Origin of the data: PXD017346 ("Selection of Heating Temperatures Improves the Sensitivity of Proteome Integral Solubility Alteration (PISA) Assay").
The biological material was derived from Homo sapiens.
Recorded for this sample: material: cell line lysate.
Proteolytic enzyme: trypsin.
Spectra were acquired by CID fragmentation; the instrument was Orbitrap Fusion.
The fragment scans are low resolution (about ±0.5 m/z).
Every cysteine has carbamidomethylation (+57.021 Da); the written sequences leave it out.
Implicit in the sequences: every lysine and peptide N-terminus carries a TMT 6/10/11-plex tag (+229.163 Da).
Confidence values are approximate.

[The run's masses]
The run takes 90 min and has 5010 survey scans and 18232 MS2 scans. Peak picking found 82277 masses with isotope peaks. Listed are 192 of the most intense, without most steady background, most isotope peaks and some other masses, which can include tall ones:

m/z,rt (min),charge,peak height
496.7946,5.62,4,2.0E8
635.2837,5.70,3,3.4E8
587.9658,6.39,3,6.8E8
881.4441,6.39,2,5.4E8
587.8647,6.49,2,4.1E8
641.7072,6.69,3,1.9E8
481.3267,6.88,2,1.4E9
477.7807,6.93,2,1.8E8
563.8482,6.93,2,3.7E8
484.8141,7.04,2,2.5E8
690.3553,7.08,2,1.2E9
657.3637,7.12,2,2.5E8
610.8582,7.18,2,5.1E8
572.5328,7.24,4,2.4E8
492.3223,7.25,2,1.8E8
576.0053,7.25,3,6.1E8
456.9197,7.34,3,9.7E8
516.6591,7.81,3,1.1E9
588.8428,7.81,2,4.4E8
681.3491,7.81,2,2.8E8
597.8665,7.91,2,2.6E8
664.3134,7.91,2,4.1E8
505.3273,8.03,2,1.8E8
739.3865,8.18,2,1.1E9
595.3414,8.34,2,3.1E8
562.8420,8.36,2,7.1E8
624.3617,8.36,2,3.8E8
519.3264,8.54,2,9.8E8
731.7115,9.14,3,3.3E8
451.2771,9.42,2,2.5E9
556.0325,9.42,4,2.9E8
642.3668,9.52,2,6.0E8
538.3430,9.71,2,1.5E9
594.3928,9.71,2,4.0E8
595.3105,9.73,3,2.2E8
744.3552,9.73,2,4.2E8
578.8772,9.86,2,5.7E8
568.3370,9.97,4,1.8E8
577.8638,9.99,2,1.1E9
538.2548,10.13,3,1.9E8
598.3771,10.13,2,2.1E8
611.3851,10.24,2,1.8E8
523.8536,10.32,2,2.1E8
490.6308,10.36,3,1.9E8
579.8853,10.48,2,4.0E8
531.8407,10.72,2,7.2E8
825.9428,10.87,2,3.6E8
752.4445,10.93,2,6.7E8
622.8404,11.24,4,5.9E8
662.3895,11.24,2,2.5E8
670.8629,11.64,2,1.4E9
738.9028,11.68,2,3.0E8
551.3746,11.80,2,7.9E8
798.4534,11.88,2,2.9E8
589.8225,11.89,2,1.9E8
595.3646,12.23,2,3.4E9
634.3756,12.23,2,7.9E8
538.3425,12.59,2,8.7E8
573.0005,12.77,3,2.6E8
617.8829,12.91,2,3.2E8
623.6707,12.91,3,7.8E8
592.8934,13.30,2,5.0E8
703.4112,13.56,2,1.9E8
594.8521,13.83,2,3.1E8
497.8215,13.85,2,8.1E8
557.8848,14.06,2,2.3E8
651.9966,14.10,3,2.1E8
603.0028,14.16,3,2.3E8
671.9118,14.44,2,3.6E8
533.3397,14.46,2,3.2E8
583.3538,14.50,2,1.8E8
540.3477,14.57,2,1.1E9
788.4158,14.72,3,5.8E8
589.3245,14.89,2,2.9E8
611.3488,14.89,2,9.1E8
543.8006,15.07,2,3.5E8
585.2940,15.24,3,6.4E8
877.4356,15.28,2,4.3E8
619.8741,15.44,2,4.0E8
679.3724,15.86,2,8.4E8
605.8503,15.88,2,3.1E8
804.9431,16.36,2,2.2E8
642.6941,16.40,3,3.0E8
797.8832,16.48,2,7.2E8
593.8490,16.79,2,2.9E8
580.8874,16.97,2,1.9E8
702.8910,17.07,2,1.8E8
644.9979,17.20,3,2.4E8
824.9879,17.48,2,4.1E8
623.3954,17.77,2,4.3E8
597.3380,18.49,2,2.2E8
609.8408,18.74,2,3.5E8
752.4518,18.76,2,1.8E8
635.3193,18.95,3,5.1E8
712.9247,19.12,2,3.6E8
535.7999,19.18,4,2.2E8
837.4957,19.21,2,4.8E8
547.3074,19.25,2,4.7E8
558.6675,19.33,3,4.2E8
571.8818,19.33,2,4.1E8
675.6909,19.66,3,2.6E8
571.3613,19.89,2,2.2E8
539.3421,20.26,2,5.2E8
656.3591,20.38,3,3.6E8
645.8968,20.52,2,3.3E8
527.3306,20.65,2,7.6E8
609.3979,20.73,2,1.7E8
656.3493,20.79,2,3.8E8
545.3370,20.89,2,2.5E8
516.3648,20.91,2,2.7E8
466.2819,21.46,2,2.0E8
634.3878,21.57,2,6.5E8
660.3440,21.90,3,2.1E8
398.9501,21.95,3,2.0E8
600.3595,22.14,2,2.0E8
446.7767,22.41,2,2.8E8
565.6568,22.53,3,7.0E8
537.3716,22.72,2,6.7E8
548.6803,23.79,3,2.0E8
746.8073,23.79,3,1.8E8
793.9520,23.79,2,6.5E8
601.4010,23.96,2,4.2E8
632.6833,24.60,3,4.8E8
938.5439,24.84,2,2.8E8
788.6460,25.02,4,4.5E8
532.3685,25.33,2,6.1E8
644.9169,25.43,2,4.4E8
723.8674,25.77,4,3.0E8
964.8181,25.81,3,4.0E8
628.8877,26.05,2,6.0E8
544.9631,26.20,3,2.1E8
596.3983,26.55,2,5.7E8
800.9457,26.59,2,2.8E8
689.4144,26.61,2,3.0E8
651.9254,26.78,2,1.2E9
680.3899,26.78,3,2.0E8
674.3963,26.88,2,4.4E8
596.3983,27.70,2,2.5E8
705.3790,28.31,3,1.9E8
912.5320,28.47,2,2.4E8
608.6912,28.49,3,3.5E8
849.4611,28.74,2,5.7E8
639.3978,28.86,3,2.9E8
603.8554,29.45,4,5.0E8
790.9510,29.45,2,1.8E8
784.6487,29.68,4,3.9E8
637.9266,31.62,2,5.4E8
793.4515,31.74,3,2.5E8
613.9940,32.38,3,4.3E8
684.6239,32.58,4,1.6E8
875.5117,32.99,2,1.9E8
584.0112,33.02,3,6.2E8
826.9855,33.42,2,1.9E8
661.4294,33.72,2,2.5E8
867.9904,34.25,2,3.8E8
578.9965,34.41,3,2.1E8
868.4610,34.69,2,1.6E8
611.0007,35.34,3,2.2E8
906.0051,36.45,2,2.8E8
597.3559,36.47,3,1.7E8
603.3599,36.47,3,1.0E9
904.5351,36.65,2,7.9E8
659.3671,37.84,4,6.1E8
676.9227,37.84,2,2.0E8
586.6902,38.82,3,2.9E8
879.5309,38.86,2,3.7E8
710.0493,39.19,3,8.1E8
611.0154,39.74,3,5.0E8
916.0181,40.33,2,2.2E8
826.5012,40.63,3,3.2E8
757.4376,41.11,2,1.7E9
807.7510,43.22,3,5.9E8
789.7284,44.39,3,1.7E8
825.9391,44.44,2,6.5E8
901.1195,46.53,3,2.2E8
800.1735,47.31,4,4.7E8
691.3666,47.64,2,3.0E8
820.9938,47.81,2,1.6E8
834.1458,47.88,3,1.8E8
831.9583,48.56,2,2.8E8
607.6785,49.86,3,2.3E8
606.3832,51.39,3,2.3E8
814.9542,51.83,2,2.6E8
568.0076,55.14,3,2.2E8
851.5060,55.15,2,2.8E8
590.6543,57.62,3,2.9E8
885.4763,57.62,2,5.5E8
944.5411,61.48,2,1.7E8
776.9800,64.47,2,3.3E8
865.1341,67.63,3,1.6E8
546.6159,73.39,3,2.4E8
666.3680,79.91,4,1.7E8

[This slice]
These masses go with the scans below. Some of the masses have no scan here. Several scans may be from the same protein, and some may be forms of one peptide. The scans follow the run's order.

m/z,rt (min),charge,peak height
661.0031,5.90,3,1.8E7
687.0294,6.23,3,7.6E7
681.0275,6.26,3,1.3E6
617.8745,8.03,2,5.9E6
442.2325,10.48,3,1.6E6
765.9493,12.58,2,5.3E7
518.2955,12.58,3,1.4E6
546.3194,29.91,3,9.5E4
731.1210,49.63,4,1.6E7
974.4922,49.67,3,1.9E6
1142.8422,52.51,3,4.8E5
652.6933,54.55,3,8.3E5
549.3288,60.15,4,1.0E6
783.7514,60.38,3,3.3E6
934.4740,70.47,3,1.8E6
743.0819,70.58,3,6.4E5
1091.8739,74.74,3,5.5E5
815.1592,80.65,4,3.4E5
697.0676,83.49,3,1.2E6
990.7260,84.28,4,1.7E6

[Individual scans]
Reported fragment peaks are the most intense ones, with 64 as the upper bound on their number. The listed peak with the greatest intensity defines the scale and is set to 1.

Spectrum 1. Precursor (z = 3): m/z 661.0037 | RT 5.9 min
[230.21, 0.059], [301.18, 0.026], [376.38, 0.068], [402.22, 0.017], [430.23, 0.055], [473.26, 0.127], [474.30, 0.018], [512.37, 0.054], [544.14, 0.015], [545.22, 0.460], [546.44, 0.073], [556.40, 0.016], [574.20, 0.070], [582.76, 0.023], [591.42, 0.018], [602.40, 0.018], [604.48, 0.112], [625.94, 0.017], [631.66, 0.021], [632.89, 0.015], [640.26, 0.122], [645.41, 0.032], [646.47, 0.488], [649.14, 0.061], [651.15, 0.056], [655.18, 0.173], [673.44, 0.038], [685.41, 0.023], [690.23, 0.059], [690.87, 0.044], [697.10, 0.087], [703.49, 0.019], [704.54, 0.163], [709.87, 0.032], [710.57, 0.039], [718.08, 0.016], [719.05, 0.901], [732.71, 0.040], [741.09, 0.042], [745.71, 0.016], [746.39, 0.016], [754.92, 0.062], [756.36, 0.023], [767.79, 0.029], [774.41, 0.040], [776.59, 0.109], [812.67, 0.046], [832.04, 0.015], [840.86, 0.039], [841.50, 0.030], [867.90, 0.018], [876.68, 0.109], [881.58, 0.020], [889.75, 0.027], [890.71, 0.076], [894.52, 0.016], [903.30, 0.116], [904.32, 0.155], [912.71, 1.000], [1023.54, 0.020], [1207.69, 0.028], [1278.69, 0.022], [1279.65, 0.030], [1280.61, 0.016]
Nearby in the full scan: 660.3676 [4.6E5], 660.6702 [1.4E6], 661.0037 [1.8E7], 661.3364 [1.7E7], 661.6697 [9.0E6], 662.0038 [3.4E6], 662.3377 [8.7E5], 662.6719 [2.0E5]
Match: unknown

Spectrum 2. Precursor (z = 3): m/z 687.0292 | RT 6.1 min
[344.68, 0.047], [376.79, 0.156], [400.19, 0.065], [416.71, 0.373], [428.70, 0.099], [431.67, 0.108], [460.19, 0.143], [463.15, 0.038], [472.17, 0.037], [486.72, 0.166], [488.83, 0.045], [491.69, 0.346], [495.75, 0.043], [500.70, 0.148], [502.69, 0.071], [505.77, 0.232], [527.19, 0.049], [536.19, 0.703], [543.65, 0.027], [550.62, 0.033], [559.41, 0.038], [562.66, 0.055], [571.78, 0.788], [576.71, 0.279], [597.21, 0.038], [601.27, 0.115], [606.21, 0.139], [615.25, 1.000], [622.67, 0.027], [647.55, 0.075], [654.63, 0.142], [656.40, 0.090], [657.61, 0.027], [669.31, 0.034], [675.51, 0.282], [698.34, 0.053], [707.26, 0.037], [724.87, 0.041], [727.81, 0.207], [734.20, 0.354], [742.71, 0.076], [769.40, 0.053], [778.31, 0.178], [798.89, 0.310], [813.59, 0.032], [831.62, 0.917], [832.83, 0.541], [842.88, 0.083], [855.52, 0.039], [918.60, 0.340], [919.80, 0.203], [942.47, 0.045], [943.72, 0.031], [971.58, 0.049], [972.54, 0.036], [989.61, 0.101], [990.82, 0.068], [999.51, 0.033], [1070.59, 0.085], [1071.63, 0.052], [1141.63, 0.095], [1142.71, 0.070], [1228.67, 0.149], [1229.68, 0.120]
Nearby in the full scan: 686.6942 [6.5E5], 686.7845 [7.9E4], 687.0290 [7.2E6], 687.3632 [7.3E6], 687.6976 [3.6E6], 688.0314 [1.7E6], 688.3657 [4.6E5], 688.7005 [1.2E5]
Match: EEPAAAGSGAASPSAAEK (99%)
Protein: Myristoylated alanine-rich C-kinase substrate (MARCKS, P29966)
Fragment assignments: b12++ at 615.25 | y6 at 831.62 | b11++ at 571.78 | b10++ at 536.19 | y6++ at 416.71 | b9-H2O++ at 491.69 | y7 at 918.60 | b6 at 798.89 | y3 at 576.71 | y2 at 505.77 | b5 at 727.81 | y7 M+1 at 919.80 | b12 at 1228.67 | b9++ at 500.70 | y7++ at 460.19 | b13-H2O++ at 654.63 | b12-H2O++ at 606.21 | b12 M+1 at 1229.68 | y8 at 989.61 | b7++ at 428.70 | b11 at 1141.63 | b4 at 656.40 | b10 at 1070.59 | b17++ or y17-NH3++ at 842.88 | b15++ at 742.71 | y4 at 647.55 | b11 M+1 at 1142.71 | b11-H2O++ at 562.66 | b10 M+1 at 1071.63 | b7 at 855.52 | b14++ at 707.26 | y6-H2O at 813.59

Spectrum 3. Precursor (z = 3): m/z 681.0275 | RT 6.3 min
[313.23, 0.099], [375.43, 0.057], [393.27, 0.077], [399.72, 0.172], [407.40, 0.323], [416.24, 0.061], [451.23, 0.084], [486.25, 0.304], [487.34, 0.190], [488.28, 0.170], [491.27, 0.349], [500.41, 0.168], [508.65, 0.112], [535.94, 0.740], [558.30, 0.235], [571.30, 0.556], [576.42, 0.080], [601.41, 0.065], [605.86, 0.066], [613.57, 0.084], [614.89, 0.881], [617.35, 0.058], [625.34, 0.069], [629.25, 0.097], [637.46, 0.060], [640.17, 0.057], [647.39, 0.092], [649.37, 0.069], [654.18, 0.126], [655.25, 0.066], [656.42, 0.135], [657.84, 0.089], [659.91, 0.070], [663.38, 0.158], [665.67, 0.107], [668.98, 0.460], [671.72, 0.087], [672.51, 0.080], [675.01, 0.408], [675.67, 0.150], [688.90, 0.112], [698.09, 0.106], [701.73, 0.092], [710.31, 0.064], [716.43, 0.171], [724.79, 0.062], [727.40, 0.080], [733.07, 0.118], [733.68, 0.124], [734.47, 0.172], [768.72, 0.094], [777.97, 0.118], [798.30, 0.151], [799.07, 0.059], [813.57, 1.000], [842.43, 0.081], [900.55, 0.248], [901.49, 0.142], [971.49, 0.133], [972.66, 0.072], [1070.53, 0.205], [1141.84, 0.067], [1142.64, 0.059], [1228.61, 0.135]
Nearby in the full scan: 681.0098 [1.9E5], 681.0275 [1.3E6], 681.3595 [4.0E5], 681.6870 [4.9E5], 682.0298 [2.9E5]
Relative to scan 2, this peptide measures about 18.01 Da lighter. Shared peaks include scan 2's b9++, b10, b10++, b11++, b12, b12++, y3 and y4. Shifted by that mass, divided by the ion's charge: that scan's b14++ to 698.09, b15++ to 733.68, y6 to 813.57, y6++ to 407.40, y7 to 900.55.
Match: EEPAAAGSGAASPS(-18.01)AAEK (65%); else EEPAAAGSGAASPSAAE(-18.01)K (20%); else something unlisted (15%)
Too few site-determining ions to place the modification firmly.
Protein: Myristoylated alanine-rich C-kinase substrate (MARCKS, P29966)
Fragment assignments under the best match: y6 at 813.57 | b12++ at 614.89 | b10++ at 535.94 | b11++ at 571.30 | precursor-H2O+++ at 675.01 | b9-H2O++ at 491.27 | y6++ at 407.40 | y8++ at 486.25 | y7 at 900.55 | y3-H2O at 558.30 | b10 at 1070.53 | y5 at 716.43 | b9++ at 500.41 | b13++ at 663.38 | b6 at 798.30 | y7 M+1 at 901.49 | b4 at 656.42 | b12 at 1228.61 | y8 at 971.49 | b15++ at 733.68 | b14-H2O++ at 688.90 | b14++ at 698.09 | y4 at 647.39 | y13++ at 657.84 | y17++ at 842.43 | b5 at 727.40 | y3 at 576.42 | y8 M+1 at 972.66 | b12-H2O++ at 605.86

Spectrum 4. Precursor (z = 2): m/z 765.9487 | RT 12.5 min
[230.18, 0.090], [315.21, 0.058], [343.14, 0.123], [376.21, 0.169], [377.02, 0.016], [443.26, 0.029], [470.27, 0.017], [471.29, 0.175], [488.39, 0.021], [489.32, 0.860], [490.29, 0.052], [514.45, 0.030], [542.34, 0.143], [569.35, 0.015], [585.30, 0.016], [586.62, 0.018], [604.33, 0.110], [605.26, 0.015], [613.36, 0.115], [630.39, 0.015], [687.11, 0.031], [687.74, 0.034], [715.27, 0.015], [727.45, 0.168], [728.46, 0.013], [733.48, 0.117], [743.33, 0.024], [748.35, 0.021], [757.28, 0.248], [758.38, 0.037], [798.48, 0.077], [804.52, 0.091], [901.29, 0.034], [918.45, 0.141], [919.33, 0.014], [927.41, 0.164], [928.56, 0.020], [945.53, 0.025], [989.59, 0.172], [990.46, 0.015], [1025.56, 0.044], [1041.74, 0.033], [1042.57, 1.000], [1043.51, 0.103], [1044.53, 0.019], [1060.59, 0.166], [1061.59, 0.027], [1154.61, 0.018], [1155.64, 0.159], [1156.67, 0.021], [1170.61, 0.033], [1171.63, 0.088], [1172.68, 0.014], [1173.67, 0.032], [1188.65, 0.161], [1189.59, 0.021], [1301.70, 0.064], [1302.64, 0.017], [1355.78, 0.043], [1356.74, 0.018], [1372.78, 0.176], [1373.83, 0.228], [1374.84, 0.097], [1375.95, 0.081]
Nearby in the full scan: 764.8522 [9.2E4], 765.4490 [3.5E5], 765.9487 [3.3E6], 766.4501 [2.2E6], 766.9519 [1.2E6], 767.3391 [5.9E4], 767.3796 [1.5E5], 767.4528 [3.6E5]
Match: LQAANAEDIK (99%)
Protein: Nucleobindin-1 (NUCB1, Q02818)
Fragment assignments: b8 at 1042.57 | y2 at 489.32 | precursor-H2O++ at 757.28 | b2 at 471.29 | y7 at 989.59 | y1 at 376.21 | b5 at 727.45 | y8 at 1060.59 | b7 at 927.41 | y9 at 1188.65 | b9 at 1155.64 | b3 at 542.34 | y6 at 918.45 | b1 at 343.14 | y4 at 733.48 | b4 at 613.36 | y3 at 604.33 | y5 at 804.52 | y9-NH3 at 1171.63 | b6 at 798.48 | a1 at 315.21 | y2 M+1 at 490.29 | b8-NH3 at 1025.56 | y9-H2O at 1170.61 | a3 at 514.45 | a2 at 443.26 | y8 M+1 at 1061.59 | b9 M+1 at 1156.67 | y9 M+1 at 1189.59 | b7 M+1 at 928.56 | y1 M+1 at 377.02 | y3 M+1 at 605.26 | y7 M+1 at 990.46 | y9-NH3 M+1 at 1172.68 | y6 M+1 at 919.33 | b5 M+1 at 728.46

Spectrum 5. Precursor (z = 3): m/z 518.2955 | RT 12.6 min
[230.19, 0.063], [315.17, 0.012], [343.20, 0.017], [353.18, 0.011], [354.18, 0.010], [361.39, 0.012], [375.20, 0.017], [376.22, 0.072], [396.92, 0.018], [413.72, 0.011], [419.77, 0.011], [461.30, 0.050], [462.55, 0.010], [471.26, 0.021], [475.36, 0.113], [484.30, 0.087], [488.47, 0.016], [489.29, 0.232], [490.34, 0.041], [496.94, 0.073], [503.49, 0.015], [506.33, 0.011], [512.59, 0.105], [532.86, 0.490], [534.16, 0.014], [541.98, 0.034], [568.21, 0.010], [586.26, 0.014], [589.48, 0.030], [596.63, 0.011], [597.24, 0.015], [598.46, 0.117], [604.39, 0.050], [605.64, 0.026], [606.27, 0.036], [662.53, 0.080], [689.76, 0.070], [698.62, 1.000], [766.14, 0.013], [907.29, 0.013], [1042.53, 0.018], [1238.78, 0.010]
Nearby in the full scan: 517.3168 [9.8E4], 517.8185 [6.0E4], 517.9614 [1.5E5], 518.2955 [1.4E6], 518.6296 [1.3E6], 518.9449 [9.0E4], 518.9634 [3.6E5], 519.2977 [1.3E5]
Against scan 4, the neutral mass is about 21.98 Da heavier. Shared peaks include that scan's b1, y1, y2 and y3.
Match: LQAANAEDIK, carrying a sodium ion in place of a proton (+21.982 Da) at an undetermined site (90%)
Protein: Nucleobindin-1 (NUCB1, Q02818)
Fragment assignments: b8++ at 532.86 | y2 at 489.29 | b7++ at 475.36 | precursor-H2O+++ at 512.59 | y1 at 376.22 | y3 at 604.39 | y2 M+1 at 490.34 | y9++ at 606.27 | y8++ at 541.98 | b9++ at 589.48 | b1 at 343.20

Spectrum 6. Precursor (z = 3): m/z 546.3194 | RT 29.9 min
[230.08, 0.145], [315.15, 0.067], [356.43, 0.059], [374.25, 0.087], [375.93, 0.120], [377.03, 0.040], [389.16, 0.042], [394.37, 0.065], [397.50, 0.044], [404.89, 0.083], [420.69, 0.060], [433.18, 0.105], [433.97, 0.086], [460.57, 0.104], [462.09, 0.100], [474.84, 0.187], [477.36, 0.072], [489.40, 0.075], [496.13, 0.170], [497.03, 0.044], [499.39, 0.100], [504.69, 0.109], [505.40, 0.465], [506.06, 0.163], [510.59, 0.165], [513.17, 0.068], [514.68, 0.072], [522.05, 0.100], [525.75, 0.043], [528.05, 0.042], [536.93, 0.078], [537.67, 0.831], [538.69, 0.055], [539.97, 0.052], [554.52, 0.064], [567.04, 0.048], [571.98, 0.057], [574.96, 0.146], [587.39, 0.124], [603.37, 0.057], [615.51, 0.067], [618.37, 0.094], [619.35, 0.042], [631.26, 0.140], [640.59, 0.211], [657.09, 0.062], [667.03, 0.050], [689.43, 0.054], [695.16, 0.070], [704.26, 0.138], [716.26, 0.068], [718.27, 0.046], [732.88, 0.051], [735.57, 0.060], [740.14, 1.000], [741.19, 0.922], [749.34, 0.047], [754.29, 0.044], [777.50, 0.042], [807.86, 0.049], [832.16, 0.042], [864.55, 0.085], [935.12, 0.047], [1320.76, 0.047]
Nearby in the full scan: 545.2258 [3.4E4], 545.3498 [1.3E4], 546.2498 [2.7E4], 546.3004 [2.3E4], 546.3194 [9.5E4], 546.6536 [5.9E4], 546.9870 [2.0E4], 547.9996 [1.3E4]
Match: FQIPPNAELK with a sodium ion in place of a proton (+21.982 Da); the site is not settled (90%)
Protein: Peptidyl-prolyl cis-trans isomerase FKBP4 (FKBP4, Q02790)
Fragment assignments: b2 at 505.40 | y3 at 640.59 | y7++ at 510.59 | b8++ at 574.96 | y9++ or b9++ at 631.26 | y6++ at 462.09 | b7++ at 499.39 | b3 at 618.37 | y2 at 489.40 | a2 at 477.36 | y4++ at 356.43 | y8++ at 567.04 | b3 M+1 at 619.35

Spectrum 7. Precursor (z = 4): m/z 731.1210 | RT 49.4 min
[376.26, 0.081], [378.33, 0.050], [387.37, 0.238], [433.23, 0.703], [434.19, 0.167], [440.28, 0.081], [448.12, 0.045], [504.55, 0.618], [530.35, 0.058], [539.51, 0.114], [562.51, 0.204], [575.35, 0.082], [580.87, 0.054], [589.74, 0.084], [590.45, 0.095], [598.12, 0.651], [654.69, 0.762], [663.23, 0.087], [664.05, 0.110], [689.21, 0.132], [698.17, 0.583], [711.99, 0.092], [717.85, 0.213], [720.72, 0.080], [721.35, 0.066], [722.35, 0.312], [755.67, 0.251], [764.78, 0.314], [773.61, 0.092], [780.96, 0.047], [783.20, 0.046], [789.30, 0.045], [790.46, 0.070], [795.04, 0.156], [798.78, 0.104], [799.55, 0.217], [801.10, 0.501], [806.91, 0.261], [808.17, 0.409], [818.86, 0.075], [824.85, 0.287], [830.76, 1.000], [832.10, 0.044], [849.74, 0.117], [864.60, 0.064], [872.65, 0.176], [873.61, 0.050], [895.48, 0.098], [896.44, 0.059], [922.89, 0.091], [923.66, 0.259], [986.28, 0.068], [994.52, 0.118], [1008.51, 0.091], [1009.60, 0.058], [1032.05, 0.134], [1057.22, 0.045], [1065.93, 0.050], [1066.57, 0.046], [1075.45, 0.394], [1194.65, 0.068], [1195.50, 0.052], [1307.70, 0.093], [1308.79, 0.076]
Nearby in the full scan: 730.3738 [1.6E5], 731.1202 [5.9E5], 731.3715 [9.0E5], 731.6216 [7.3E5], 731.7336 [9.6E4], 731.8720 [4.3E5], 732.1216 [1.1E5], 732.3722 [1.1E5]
Match: PIGPDDAIDALSSDFTCGSPTAAGK (99%)
Protein: Calpastatin (CAST, P20810)
Fragment assignments: b11++ at 654.69 | y2 at 433.23 | b10++ at 598.12 | y3 at 504.55 | b12++ at 698.17 | y14++ at 808.17 | b19++ at 1075.45 | y13++ at 764.78 | y6-H2O or y13-H2O++ at 755.67 | y6++ at 387.37 | b15++ at 872.65 | y2 M+1 at 434.19 | b12-H2O++ at 689.21 | y9++ at 539.51 | b7 at 895.48 | b11 or y11-H2O at 1307.70 | y12-H2O++ at 711.99 | y6 at 773.61 | y4 at 575.35 | y1 at 376.26 | b2 at 440.28 | b10 at 1194.65 | y15++ at 864.60 | b7 M+1 at 896.44 | b10 M+1 at 1195.50

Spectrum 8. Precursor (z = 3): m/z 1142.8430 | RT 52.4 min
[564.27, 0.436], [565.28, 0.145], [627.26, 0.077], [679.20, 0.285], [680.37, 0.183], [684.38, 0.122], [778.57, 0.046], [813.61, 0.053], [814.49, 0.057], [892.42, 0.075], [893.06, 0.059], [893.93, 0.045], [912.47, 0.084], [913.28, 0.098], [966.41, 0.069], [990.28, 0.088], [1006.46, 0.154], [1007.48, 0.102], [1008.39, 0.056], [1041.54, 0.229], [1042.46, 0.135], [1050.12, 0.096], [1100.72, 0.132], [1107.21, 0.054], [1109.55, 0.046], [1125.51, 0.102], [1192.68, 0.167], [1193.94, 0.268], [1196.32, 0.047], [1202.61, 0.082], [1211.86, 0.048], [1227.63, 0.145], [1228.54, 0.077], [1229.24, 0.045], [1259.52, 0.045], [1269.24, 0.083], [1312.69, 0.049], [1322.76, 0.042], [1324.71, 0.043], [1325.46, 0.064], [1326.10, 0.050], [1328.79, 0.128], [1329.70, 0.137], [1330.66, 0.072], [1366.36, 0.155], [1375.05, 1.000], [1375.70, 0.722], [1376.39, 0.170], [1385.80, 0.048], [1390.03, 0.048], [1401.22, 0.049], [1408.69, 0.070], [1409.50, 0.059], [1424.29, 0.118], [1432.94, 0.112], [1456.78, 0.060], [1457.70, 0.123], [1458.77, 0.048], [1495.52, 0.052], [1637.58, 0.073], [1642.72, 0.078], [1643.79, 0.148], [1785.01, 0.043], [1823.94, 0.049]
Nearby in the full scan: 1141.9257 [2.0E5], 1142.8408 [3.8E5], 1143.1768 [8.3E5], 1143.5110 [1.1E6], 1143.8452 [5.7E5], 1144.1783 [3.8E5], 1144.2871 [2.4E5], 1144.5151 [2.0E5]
Match: NPWGEVEWTGAWSDSSSEWNNVDPYER (99%)
Protein: Calpain-1 catalytic subunit (CAPN1, P07384)
Fragment assignments: b22++ at 1375.05 | y4 at 564.27 | y5 at 679.20 | y20++ at 1193.94 | b7 at 1041.54 | y9 at 1192.68 | y8 at 1006.46 | b8 at 1227.63 | y4 M+1 at 565.28 | b7 M+1 at 1042.46 | y19++ at 1100.72 | b9 at 1328.79 | b4 at 684.38 | y8 M+1 at 1007.48 | y18++ at 1050.12 | b6 at 912.47 | b12 at 1642.72 | b3 at 627.26 | b8 M+1 at 1228.54 | y7 at 892.42 | y11 at 1408.69 | b15++ at 966.41 | b11 at 1456.78 | y11 M+1 at 1409.50 | y15++ at 893.06 | y12 at 1495.52 | b10 at 1385.80

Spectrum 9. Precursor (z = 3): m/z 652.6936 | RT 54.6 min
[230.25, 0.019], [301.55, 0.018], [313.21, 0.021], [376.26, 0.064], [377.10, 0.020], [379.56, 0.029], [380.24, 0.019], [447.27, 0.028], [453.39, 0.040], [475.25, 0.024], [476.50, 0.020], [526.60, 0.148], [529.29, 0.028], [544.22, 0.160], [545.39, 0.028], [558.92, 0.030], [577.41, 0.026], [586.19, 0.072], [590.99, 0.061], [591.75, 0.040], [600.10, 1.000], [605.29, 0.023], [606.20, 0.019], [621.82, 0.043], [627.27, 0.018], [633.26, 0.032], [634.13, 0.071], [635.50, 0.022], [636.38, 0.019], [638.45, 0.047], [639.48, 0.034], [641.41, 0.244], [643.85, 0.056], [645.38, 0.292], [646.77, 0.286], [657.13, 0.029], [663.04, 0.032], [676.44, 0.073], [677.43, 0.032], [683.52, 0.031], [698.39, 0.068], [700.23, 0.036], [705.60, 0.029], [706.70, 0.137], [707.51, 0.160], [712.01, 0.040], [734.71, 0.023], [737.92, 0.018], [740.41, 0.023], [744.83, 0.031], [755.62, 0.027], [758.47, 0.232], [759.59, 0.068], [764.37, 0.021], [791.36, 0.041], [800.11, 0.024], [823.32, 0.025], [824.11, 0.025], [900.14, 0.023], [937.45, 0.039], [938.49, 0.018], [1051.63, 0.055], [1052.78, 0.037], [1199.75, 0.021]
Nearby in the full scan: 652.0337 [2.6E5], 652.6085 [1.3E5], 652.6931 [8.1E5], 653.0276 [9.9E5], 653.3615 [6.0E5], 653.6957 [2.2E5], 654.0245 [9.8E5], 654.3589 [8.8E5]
Match: EVAFFNNFLTD(-18.01)AK (80%); else EVAFFNNFLT(-18.01)DAK (10%)
Too few site-determining ions to place the modification firmly.
Protein: Serrate RNA effector molecule homolog (SRRT, Q9BXP5)
Fragment assignments under the best match: b8++ at 600.10 | y4 at 645.38 | precursor-H2O+++ at 646.77 | y5 at 758.47 | y3 at 544.22 | b7++ at 526.60 | b10++ at 706.70 | b4 at 676.44 | y5 M+1 at 759.59 | y1 at 376.26 | b7 at 1051.63 | y6++ at 453.39 | b6 at 937.45 | b7 M+1 at 1052.78 | b4 M+1 at 677.43 | y3 M+1 at 545.39 | y2 at 447.27 | b3 at 529.29 | y5-H2O at 740.41 | y1 M+1 at 377.10 | b6 M+1 at 938.49

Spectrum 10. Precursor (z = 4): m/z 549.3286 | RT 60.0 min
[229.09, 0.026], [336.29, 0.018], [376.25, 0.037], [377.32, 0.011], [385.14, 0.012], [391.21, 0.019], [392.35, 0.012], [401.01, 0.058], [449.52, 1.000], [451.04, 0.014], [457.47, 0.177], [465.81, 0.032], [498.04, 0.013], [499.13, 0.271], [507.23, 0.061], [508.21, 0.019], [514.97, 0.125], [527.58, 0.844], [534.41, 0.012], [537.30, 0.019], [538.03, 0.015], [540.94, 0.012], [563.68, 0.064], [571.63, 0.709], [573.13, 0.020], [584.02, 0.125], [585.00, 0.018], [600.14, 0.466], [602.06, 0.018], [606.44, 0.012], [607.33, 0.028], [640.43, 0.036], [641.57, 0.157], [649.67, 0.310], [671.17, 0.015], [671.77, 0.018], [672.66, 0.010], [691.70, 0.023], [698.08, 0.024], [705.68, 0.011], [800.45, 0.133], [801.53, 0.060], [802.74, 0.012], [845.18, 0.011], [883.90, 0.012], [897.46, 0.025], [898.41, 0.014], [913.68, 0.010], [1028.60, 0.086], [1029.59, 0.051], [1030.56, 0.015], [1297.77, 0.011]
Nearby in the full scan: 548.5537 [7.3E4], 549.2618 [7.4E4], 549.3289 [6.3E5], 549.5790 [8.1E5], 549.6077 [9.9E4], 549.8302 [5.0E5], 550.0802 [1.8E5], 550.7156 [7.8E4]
Match: LGSIAEIDLGVPPPVMK (99%)
Protein: Serrate RNA effector molecule homolog (SRRT, Q9BXP5)
Fragment assignments: y6++ at 449.52 | y8++ at 527.58 | b9++ at 571.63 | b10++ at 600.14 | b11++ at 649.67 | y7++ at 499.13 | b7++ at 457.47 | y10++ at 641.57 | y5 or b6 at 800.45 | b8++ at 514.97 | y9++ at 584.02 | b8 at 1028.60 | y2 at 507.23 | b8 M+1 at 1029.59 | y1 at 376.25 | b11-H2O++ at 640.43 | y6 at 897.46 | y2 M+1 at 508.21 | y6 M+1 at 898.41 | y1 M+1 at 377.32 | b11 at 1297.77

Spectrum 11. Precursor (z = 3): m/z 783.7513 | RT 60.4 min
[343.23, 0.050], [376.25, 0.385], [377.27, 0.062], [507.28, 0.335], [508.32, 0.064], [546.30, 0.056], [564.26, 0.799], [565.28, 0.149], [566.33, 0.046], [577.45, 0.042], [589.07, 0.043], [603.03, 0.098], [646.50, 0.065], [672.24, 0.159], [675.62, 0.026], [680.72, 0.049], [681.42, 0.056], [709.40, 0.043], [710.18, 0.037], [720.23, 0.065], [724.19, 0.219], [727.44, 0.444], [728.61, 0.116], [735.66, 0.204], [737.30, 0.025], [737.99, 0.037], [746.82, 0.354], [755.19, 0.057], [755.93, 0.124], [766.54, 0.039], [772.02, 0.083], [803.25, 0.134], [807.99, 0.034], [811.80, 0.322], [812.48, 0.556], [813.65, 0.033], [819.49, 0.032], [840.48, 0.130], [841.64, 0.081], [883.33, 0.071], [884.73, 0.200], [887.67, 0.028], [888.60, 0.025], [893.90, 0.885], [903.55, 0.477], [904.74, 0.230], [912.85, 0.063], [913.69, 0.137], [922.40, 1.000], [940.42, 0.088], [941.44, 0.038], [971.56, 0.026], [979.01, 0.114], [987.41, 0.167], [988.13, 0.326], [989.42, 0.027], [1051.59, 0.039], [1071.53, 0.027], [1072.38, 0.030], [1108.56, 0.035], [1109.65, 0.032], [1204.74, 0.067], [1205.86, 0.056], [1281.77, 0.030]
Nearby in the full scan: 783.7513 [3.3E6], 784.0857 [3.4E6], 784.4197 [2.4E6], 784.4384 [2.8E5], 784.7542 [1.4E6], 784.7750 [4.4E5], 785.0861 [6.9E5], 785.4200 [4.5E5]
Match: ISFGTPAPGFSSMLYGMK (99%)
Protein: Helicase MOV-10 (MOV10, Q9HCE1)
Fragment assignments: b16++ at 922.40 | b15++ at 893.90 | y3 at 564.26 | b7 at 903.55 | y4 at 727.44 | y1 at 376.25 | y2 at 507.28 | b14++ at 811.80 | b7 M+1 at 904.74 | y11++ at 724.19 | b15-H2O++ at 884.73 | b17++ at 987.41 | y3 M+1 at 565.28 | y5 at 840.48 | y4 M+1 at 728.61 | b10++ at 603.03 | y5 M+1 at 841.64 | b10 at 1204.74 | b11++ at 646.50 | y2 M+1 at 508.32 | y1 M+1 at 377.27 | y3-H2O at 546.30 | b10 M+1 at 1205.86 | b1 at 343.23 | y4-H2O at 709.40 | b3 at 577.45 | y13++ at 807.99 | y6 at 971.56

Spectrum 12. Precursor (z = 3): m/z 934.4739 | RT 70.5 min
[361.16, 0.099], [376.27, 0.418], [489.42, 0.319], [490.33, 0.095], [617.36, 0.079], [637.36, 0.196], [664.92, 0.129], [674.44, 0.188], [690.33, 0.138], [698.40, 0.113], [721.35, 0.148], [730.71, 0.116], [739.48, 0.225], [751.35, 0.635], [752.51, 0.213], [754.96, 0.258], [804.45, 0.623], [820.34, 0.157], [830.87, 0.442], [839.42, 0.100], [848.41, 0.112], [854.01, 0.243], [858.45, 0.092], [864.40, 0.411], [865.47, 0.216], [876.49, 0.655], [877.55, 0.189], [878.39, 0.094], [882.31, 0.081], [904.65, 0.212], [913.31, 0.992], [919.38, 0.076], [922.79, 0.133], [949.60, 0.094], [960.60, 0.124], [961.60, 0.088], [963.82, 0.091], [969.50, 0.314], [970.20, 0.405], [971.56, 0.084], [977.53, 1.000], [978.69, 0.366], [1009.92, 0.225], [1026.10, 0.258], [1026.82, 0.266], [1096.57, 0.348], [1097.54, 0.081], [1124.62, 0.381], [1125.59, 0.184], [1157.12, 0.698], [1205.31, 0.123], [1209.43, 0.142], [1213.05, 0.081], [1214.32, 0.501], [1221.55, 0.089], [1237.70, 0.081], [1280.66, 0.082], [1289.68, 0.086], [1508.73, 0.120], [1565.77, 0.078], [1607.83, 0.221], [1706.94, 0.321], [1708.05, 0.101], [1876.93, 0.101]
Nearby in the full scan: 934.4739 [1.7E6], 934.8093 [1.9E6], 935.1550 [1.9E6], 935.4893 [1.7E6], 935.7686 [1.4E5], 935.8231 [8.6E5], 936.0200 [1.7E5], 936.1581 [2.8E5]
Match: SELMSVTPNTGMSLFIINFEEGR (99%)
Protein: Fructose-2,6-bisphosphatase TIGAR (TIGAR, Q9NQ88)
Fragment assignments: y8 or b7 at 977.53 | y16++ or b15++ at 913.31 | b6 at 876.49 | y6 at 751.35 | y6++ at 376.27 | y7 at 864.40 | y9 at 1124.62 | y8++ or b7++ at 489.42 | b16++ at 969.50 | b17++ at 1026.10 | b12++ at 739.48 | y7 M+1 at 865.47 | y6 M+1 at 752.51 | y5 at 637.36 | b6 M+1 at 877.55 | y9 M+1 at 1125.59 | b4 at 690.33 | b11-H2O++ at 664.92 | b14++ at 839.42 | y3 at 361.16 | b6-H2O at 858.45 | y17++ at 963.82 | b20++ at 1221.55 | b10 at 1289.68 | y10 at 1237.70

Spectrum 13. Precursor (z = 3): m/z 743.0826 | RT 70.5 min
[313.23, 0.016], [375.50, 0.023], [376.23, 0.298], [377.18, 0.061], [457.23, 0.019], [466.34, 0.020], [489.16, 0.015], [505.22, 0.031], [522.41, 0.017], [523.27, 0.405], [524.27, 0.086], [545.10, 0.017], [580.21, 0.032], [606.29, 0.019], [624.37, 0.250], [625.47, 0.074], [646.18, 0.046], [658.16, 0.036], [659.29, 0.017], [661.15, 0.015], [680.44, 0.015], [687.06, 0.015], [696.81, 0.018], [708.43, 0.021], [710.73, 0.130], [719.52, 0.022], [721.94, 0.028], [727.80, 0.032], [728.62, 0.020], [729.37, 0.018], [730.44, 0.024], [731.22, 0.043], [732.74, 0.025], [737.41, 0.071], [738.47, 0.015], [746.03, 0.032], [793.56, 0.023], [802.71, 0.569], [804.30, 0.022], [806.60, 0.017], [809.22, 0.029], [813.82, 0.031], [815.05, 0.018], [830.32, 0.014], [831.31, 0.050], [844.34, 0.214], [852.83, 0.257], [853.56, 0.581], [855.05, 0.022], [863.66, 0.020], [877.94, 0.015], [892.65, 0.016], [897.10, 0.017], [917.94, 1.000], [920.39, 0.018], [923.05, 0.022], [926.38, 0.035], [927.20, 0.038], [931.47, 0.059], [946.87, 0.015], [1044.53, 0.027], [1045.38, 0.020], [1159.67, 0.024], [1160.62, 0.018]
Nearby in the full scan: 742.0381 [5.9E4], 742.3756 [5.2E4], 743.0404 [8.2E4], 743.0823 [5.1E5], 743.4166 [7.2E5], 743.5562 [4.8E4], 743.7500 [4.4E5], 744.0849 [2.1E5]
Match: SIDISSVLDMEAITFK (99%)
Protein: Calpain-1 catalytic subunit (CAPN1, P07384)
Fragment assignments: b15-H2O++ at 917.94 | b13++ at 802.71 | y2 at 523.27 | y1 at 376.23 | b14++ at 852.83 | y3 at 624.37 | b14-H2O++ or b14-NH3++ at 844.34 | b11++ at 710.73 | y2 M+1 at 524.27 | y3 M+1 at 625.47 | y4 at 737.41 | y1 M+1 at 377.18 | b7 at 931.47 | b15++ at 926.38 | b12++ at 746.03 | b9++ at 580.21 | b8 at 1044.53 | b9 at 1159.67 | b8 M+1 at 1045.38 | b9 M+1 at 1160.62 | y4 M+1 at 738.47

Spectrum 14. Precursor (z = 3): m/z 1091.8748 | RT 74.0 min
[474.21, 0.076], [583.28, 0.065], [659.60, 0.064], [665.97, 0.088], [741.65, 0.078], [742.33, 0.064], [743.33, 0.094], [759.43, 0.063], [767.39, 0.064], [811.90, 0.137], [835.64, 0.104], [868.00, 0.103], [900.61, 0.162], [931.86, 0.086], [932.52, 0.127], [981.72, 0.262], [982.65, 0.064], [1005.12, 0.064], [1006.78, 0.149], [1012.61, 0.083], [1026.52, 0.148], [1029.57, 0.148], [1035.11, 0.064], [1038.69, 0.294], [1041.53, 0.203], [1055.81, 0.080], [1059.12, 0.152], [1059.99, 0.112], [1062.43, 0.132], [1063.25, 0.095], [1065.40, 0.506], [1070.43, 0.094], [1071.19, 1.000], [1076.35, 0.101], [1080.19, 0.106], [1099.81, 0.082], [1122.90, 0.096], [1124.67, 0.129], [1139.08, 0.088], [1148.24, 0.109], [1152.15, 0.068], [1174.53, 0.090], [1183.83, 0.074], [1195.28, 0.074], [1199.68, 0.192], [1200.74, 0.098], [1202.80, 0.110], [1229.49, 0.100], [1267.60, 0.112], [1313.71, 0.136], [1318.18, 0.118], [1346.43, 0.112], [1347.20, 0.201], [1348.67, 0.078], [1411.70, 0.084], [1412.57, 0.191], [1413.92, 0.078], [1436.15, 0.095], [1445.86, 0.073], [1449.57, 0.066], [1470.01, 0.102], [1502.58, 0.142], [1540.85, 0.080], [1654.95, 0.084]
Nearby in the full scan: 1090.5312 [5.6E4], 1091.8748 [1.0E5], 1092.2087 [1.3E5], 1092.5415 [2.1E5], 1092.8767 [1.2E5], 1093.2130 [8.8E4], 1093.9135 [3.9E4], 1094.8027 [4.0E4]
Match: EDANVFASAMM(+15.99)HALEVLNSQETGPTLPR (70%); else EDANVFASAM(+15.99)MHALEVLNSQETGPTLPR (20%)
Too few site-determining ions to place the modification firmly.
Protein: Protein enabled homolog (ENAH, Q8N8S7)
Fragment assignments under the best match: b16++ at 981.72 | y11 at 1199.68 | b11 at 1412.57 | b23++ at 1346.43 | b20++ at 1202.80 | y11 M+1 at 1200.74 | b25-H2O++ at 1436.15 | y19++ at 1070.43 | b15++ or y17++ at 931.86 | y13 at 1411.70 | y14 at 1540.85 | b2 at 474.21 | y5 at 583.28 | y18++ at 1005.12

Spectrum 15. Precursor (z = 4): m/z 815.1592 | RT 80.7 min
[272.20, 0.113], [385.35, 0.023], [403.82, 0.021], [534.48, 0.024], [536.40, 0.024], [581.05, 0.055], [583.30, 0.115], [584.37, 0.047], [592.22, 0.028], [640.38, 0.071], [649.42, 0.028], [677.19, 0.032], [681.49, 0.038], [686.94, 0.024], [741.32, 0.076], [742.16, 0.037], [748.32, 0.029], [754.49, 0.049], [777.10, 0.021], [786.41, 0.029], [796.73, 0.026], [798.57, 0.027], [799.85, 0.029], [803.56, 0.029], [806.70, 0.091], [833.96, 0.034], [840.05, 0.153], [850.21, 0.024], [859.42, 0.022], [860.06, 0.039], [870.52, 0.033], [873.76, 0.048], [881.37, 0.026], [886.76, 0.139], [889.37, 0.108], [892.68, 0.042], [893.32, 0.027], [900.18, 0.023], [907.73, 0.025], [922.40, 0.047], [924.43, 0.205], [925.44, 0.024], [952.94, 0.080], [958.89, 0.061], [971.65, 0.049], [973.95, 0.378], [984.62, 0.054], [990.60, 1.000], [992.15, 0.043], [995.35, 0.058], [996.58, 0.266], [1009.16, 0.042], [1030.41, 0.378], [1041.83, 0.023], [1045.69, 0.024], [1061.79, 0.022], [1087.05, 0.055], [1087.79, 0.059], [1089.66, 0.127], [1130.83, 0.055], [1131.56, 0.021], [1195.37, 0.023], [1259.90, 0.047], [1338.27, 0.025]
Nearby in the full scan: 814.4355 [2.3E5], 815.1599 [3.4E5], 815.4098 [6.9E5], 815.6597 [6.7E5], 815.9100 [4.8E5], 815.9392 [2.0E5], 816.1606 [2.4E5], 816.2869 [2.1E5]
Match: EDANVFASAMMHALEVLNSQETGPTLPR (99%)
Protein: Protein enabled homolog (ENAH, Q8N8S7)
Fragment assignments: b17++ at 1030.41 | b16++ at 973.95 | b15++ at 924.43 | y5 at 583.30 | y2 at 272.20 | y6 at 640.38 | b18++ at 1087.05 | y5 M+1 at 584.37 | y8 at 870.52 | b23++ at 1338.27 | y3 at 385.35 | b14++ at 859.42

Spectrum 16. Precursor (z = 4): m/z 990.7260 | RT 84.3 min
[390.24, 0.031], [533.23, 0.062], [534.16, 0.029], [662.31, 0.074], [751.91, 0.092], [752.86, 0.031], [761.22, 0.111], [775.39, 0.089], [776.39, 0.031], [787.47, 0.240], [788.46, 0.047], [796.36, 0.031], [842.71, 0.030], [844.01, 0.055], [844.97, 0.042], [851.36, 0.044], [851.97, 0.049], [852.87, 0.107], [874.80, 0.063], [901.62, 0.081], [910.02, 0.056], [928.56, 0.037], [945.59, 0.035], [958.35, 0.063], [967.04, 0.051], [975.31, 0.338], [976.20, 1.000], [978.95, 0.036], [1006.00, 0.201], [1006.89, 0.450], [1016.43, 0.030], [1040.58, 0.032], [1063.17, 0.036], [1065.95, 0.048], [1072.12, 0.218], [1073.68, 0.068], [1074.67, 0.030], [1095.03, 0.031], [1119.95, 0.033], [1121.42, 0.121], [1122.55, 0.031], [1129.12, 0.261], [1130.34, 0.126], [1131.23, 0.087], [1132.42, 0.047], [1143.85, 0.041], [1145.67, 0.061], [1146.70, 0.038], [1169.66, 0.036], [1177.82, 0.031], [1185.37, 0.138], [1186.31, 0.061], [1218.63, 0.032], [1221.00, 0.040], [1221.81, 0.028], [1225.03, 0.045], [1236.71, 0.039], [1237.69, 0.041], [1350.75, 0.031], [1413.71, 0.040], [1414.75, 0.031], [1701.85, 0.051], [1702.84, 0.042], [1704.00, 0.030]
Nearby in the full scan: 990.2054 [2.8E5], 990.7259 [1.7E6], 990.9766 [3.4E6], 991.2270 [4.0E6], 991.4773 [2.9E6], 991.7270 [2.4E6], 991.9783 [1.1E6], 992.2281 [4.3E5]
Match: CPDGGDNADSSNTALNMPVIPMNTIAEAVIEMINR (90%)
Protein: UDP-N-acetylglucosamine--peptide N-acetylglucosaminyltransferase 110 kDa subunit (OGT, O15294)
Fragment assignments: b17++ at 975.31 | y18++ at 1006.00 | y21++ at 1185.37 | b20-H2O++ or b20-NH3++ at 1121.42 | b13++ at 761.22 | b15++ at 852.87 | y6 at 775.39 | y5 at 662.31 | b19++ at 1073.68 | y4 at 533.23 | y10 at 1145.67 | y15 at 1701.85 | y15 M+1 at 1702.84 | y10 M+1 at 1146.70 | b21-H2O++ at 1169.66 | y8 at 945.59 | b10 at 1218.63 | y6 M+1 at 776.39 | b1 at 390.24 | b8 at 1016.43 | y4 M+1 at 534.16

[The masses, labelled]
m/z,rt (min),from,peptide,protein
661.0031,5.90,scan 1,unassigned,-
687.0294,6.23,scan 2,EEPAAAGSGAASPSAAEK,MARCKS
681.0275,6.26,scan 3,EEPAAAGSGAASPS(-18.01)AAEK (site uncertain),MARCKS
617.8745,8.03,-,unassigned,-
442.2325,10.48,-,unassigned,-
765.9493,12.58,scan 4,LQAANAEDIK,NUCB1
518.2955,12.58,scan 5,LQAANAEDIK + a sodium ion in place of a proton (+21.982 Da) (site open),NUCB1
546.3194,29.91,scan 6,FQIPPNAELK + a sodium ion in place of a proton (+21.982 Da) (site open),FKBP4
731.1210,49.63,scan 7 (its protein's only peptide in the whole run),PIGPDDAIDALSSDFTCGSPTAAGK,CAST (rests on one peptide)
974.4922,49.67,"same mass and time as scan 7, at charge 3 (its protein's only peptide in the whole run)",PIGPDDAIDALSSDFTCGSPTAAGK,CAST (rests on one peptide)
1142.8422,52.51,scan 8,NPWGEVEWTGAWSDSSSEWNNVDPYER,CAPN1
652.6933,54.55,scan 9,EVAFFNNFLTD(-18.01)AK (site uncertain),SRRT
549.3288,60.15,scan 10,LGSIAEIDLGVPPPVMK,SRRT
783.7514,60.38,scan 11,ISFGTPAPGFSSMLYGMK,MOV10
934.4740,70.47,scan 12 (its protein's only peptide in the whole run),SELMSVTPNTGMSLFIINFEEGR,TIGAR (rests on one peptide)
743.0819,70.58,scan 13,SIDISSVLDMEAITFK,CAPN1
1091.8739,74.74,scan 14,EDANVFASAMM(+15.99)HALEVLNSQETGPTLPR (site uncertain),ENAH
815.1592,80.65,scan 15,EDANVFASAMMHALEVLNSQETGPTLPR,ENAH
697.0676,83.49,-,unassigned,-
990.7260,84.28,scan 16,CPDGGDNADSSNTALNMPVIPMNTIAEAVIEMINR,OGT

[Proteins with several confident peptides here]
- Scans 8 and 13: 2 peptides of Calpain-1 catalytic subunit (CAPN1, P07384). These scans cover residues 251-266 and 296-322 of its 714 residues.
- Scans 9 and 10: 2 peptides of Serrate RNA effector molecule homolog (SRRT, Q9BXP5). These scans cover residues 134-150 and 746-758 of its 876 residues.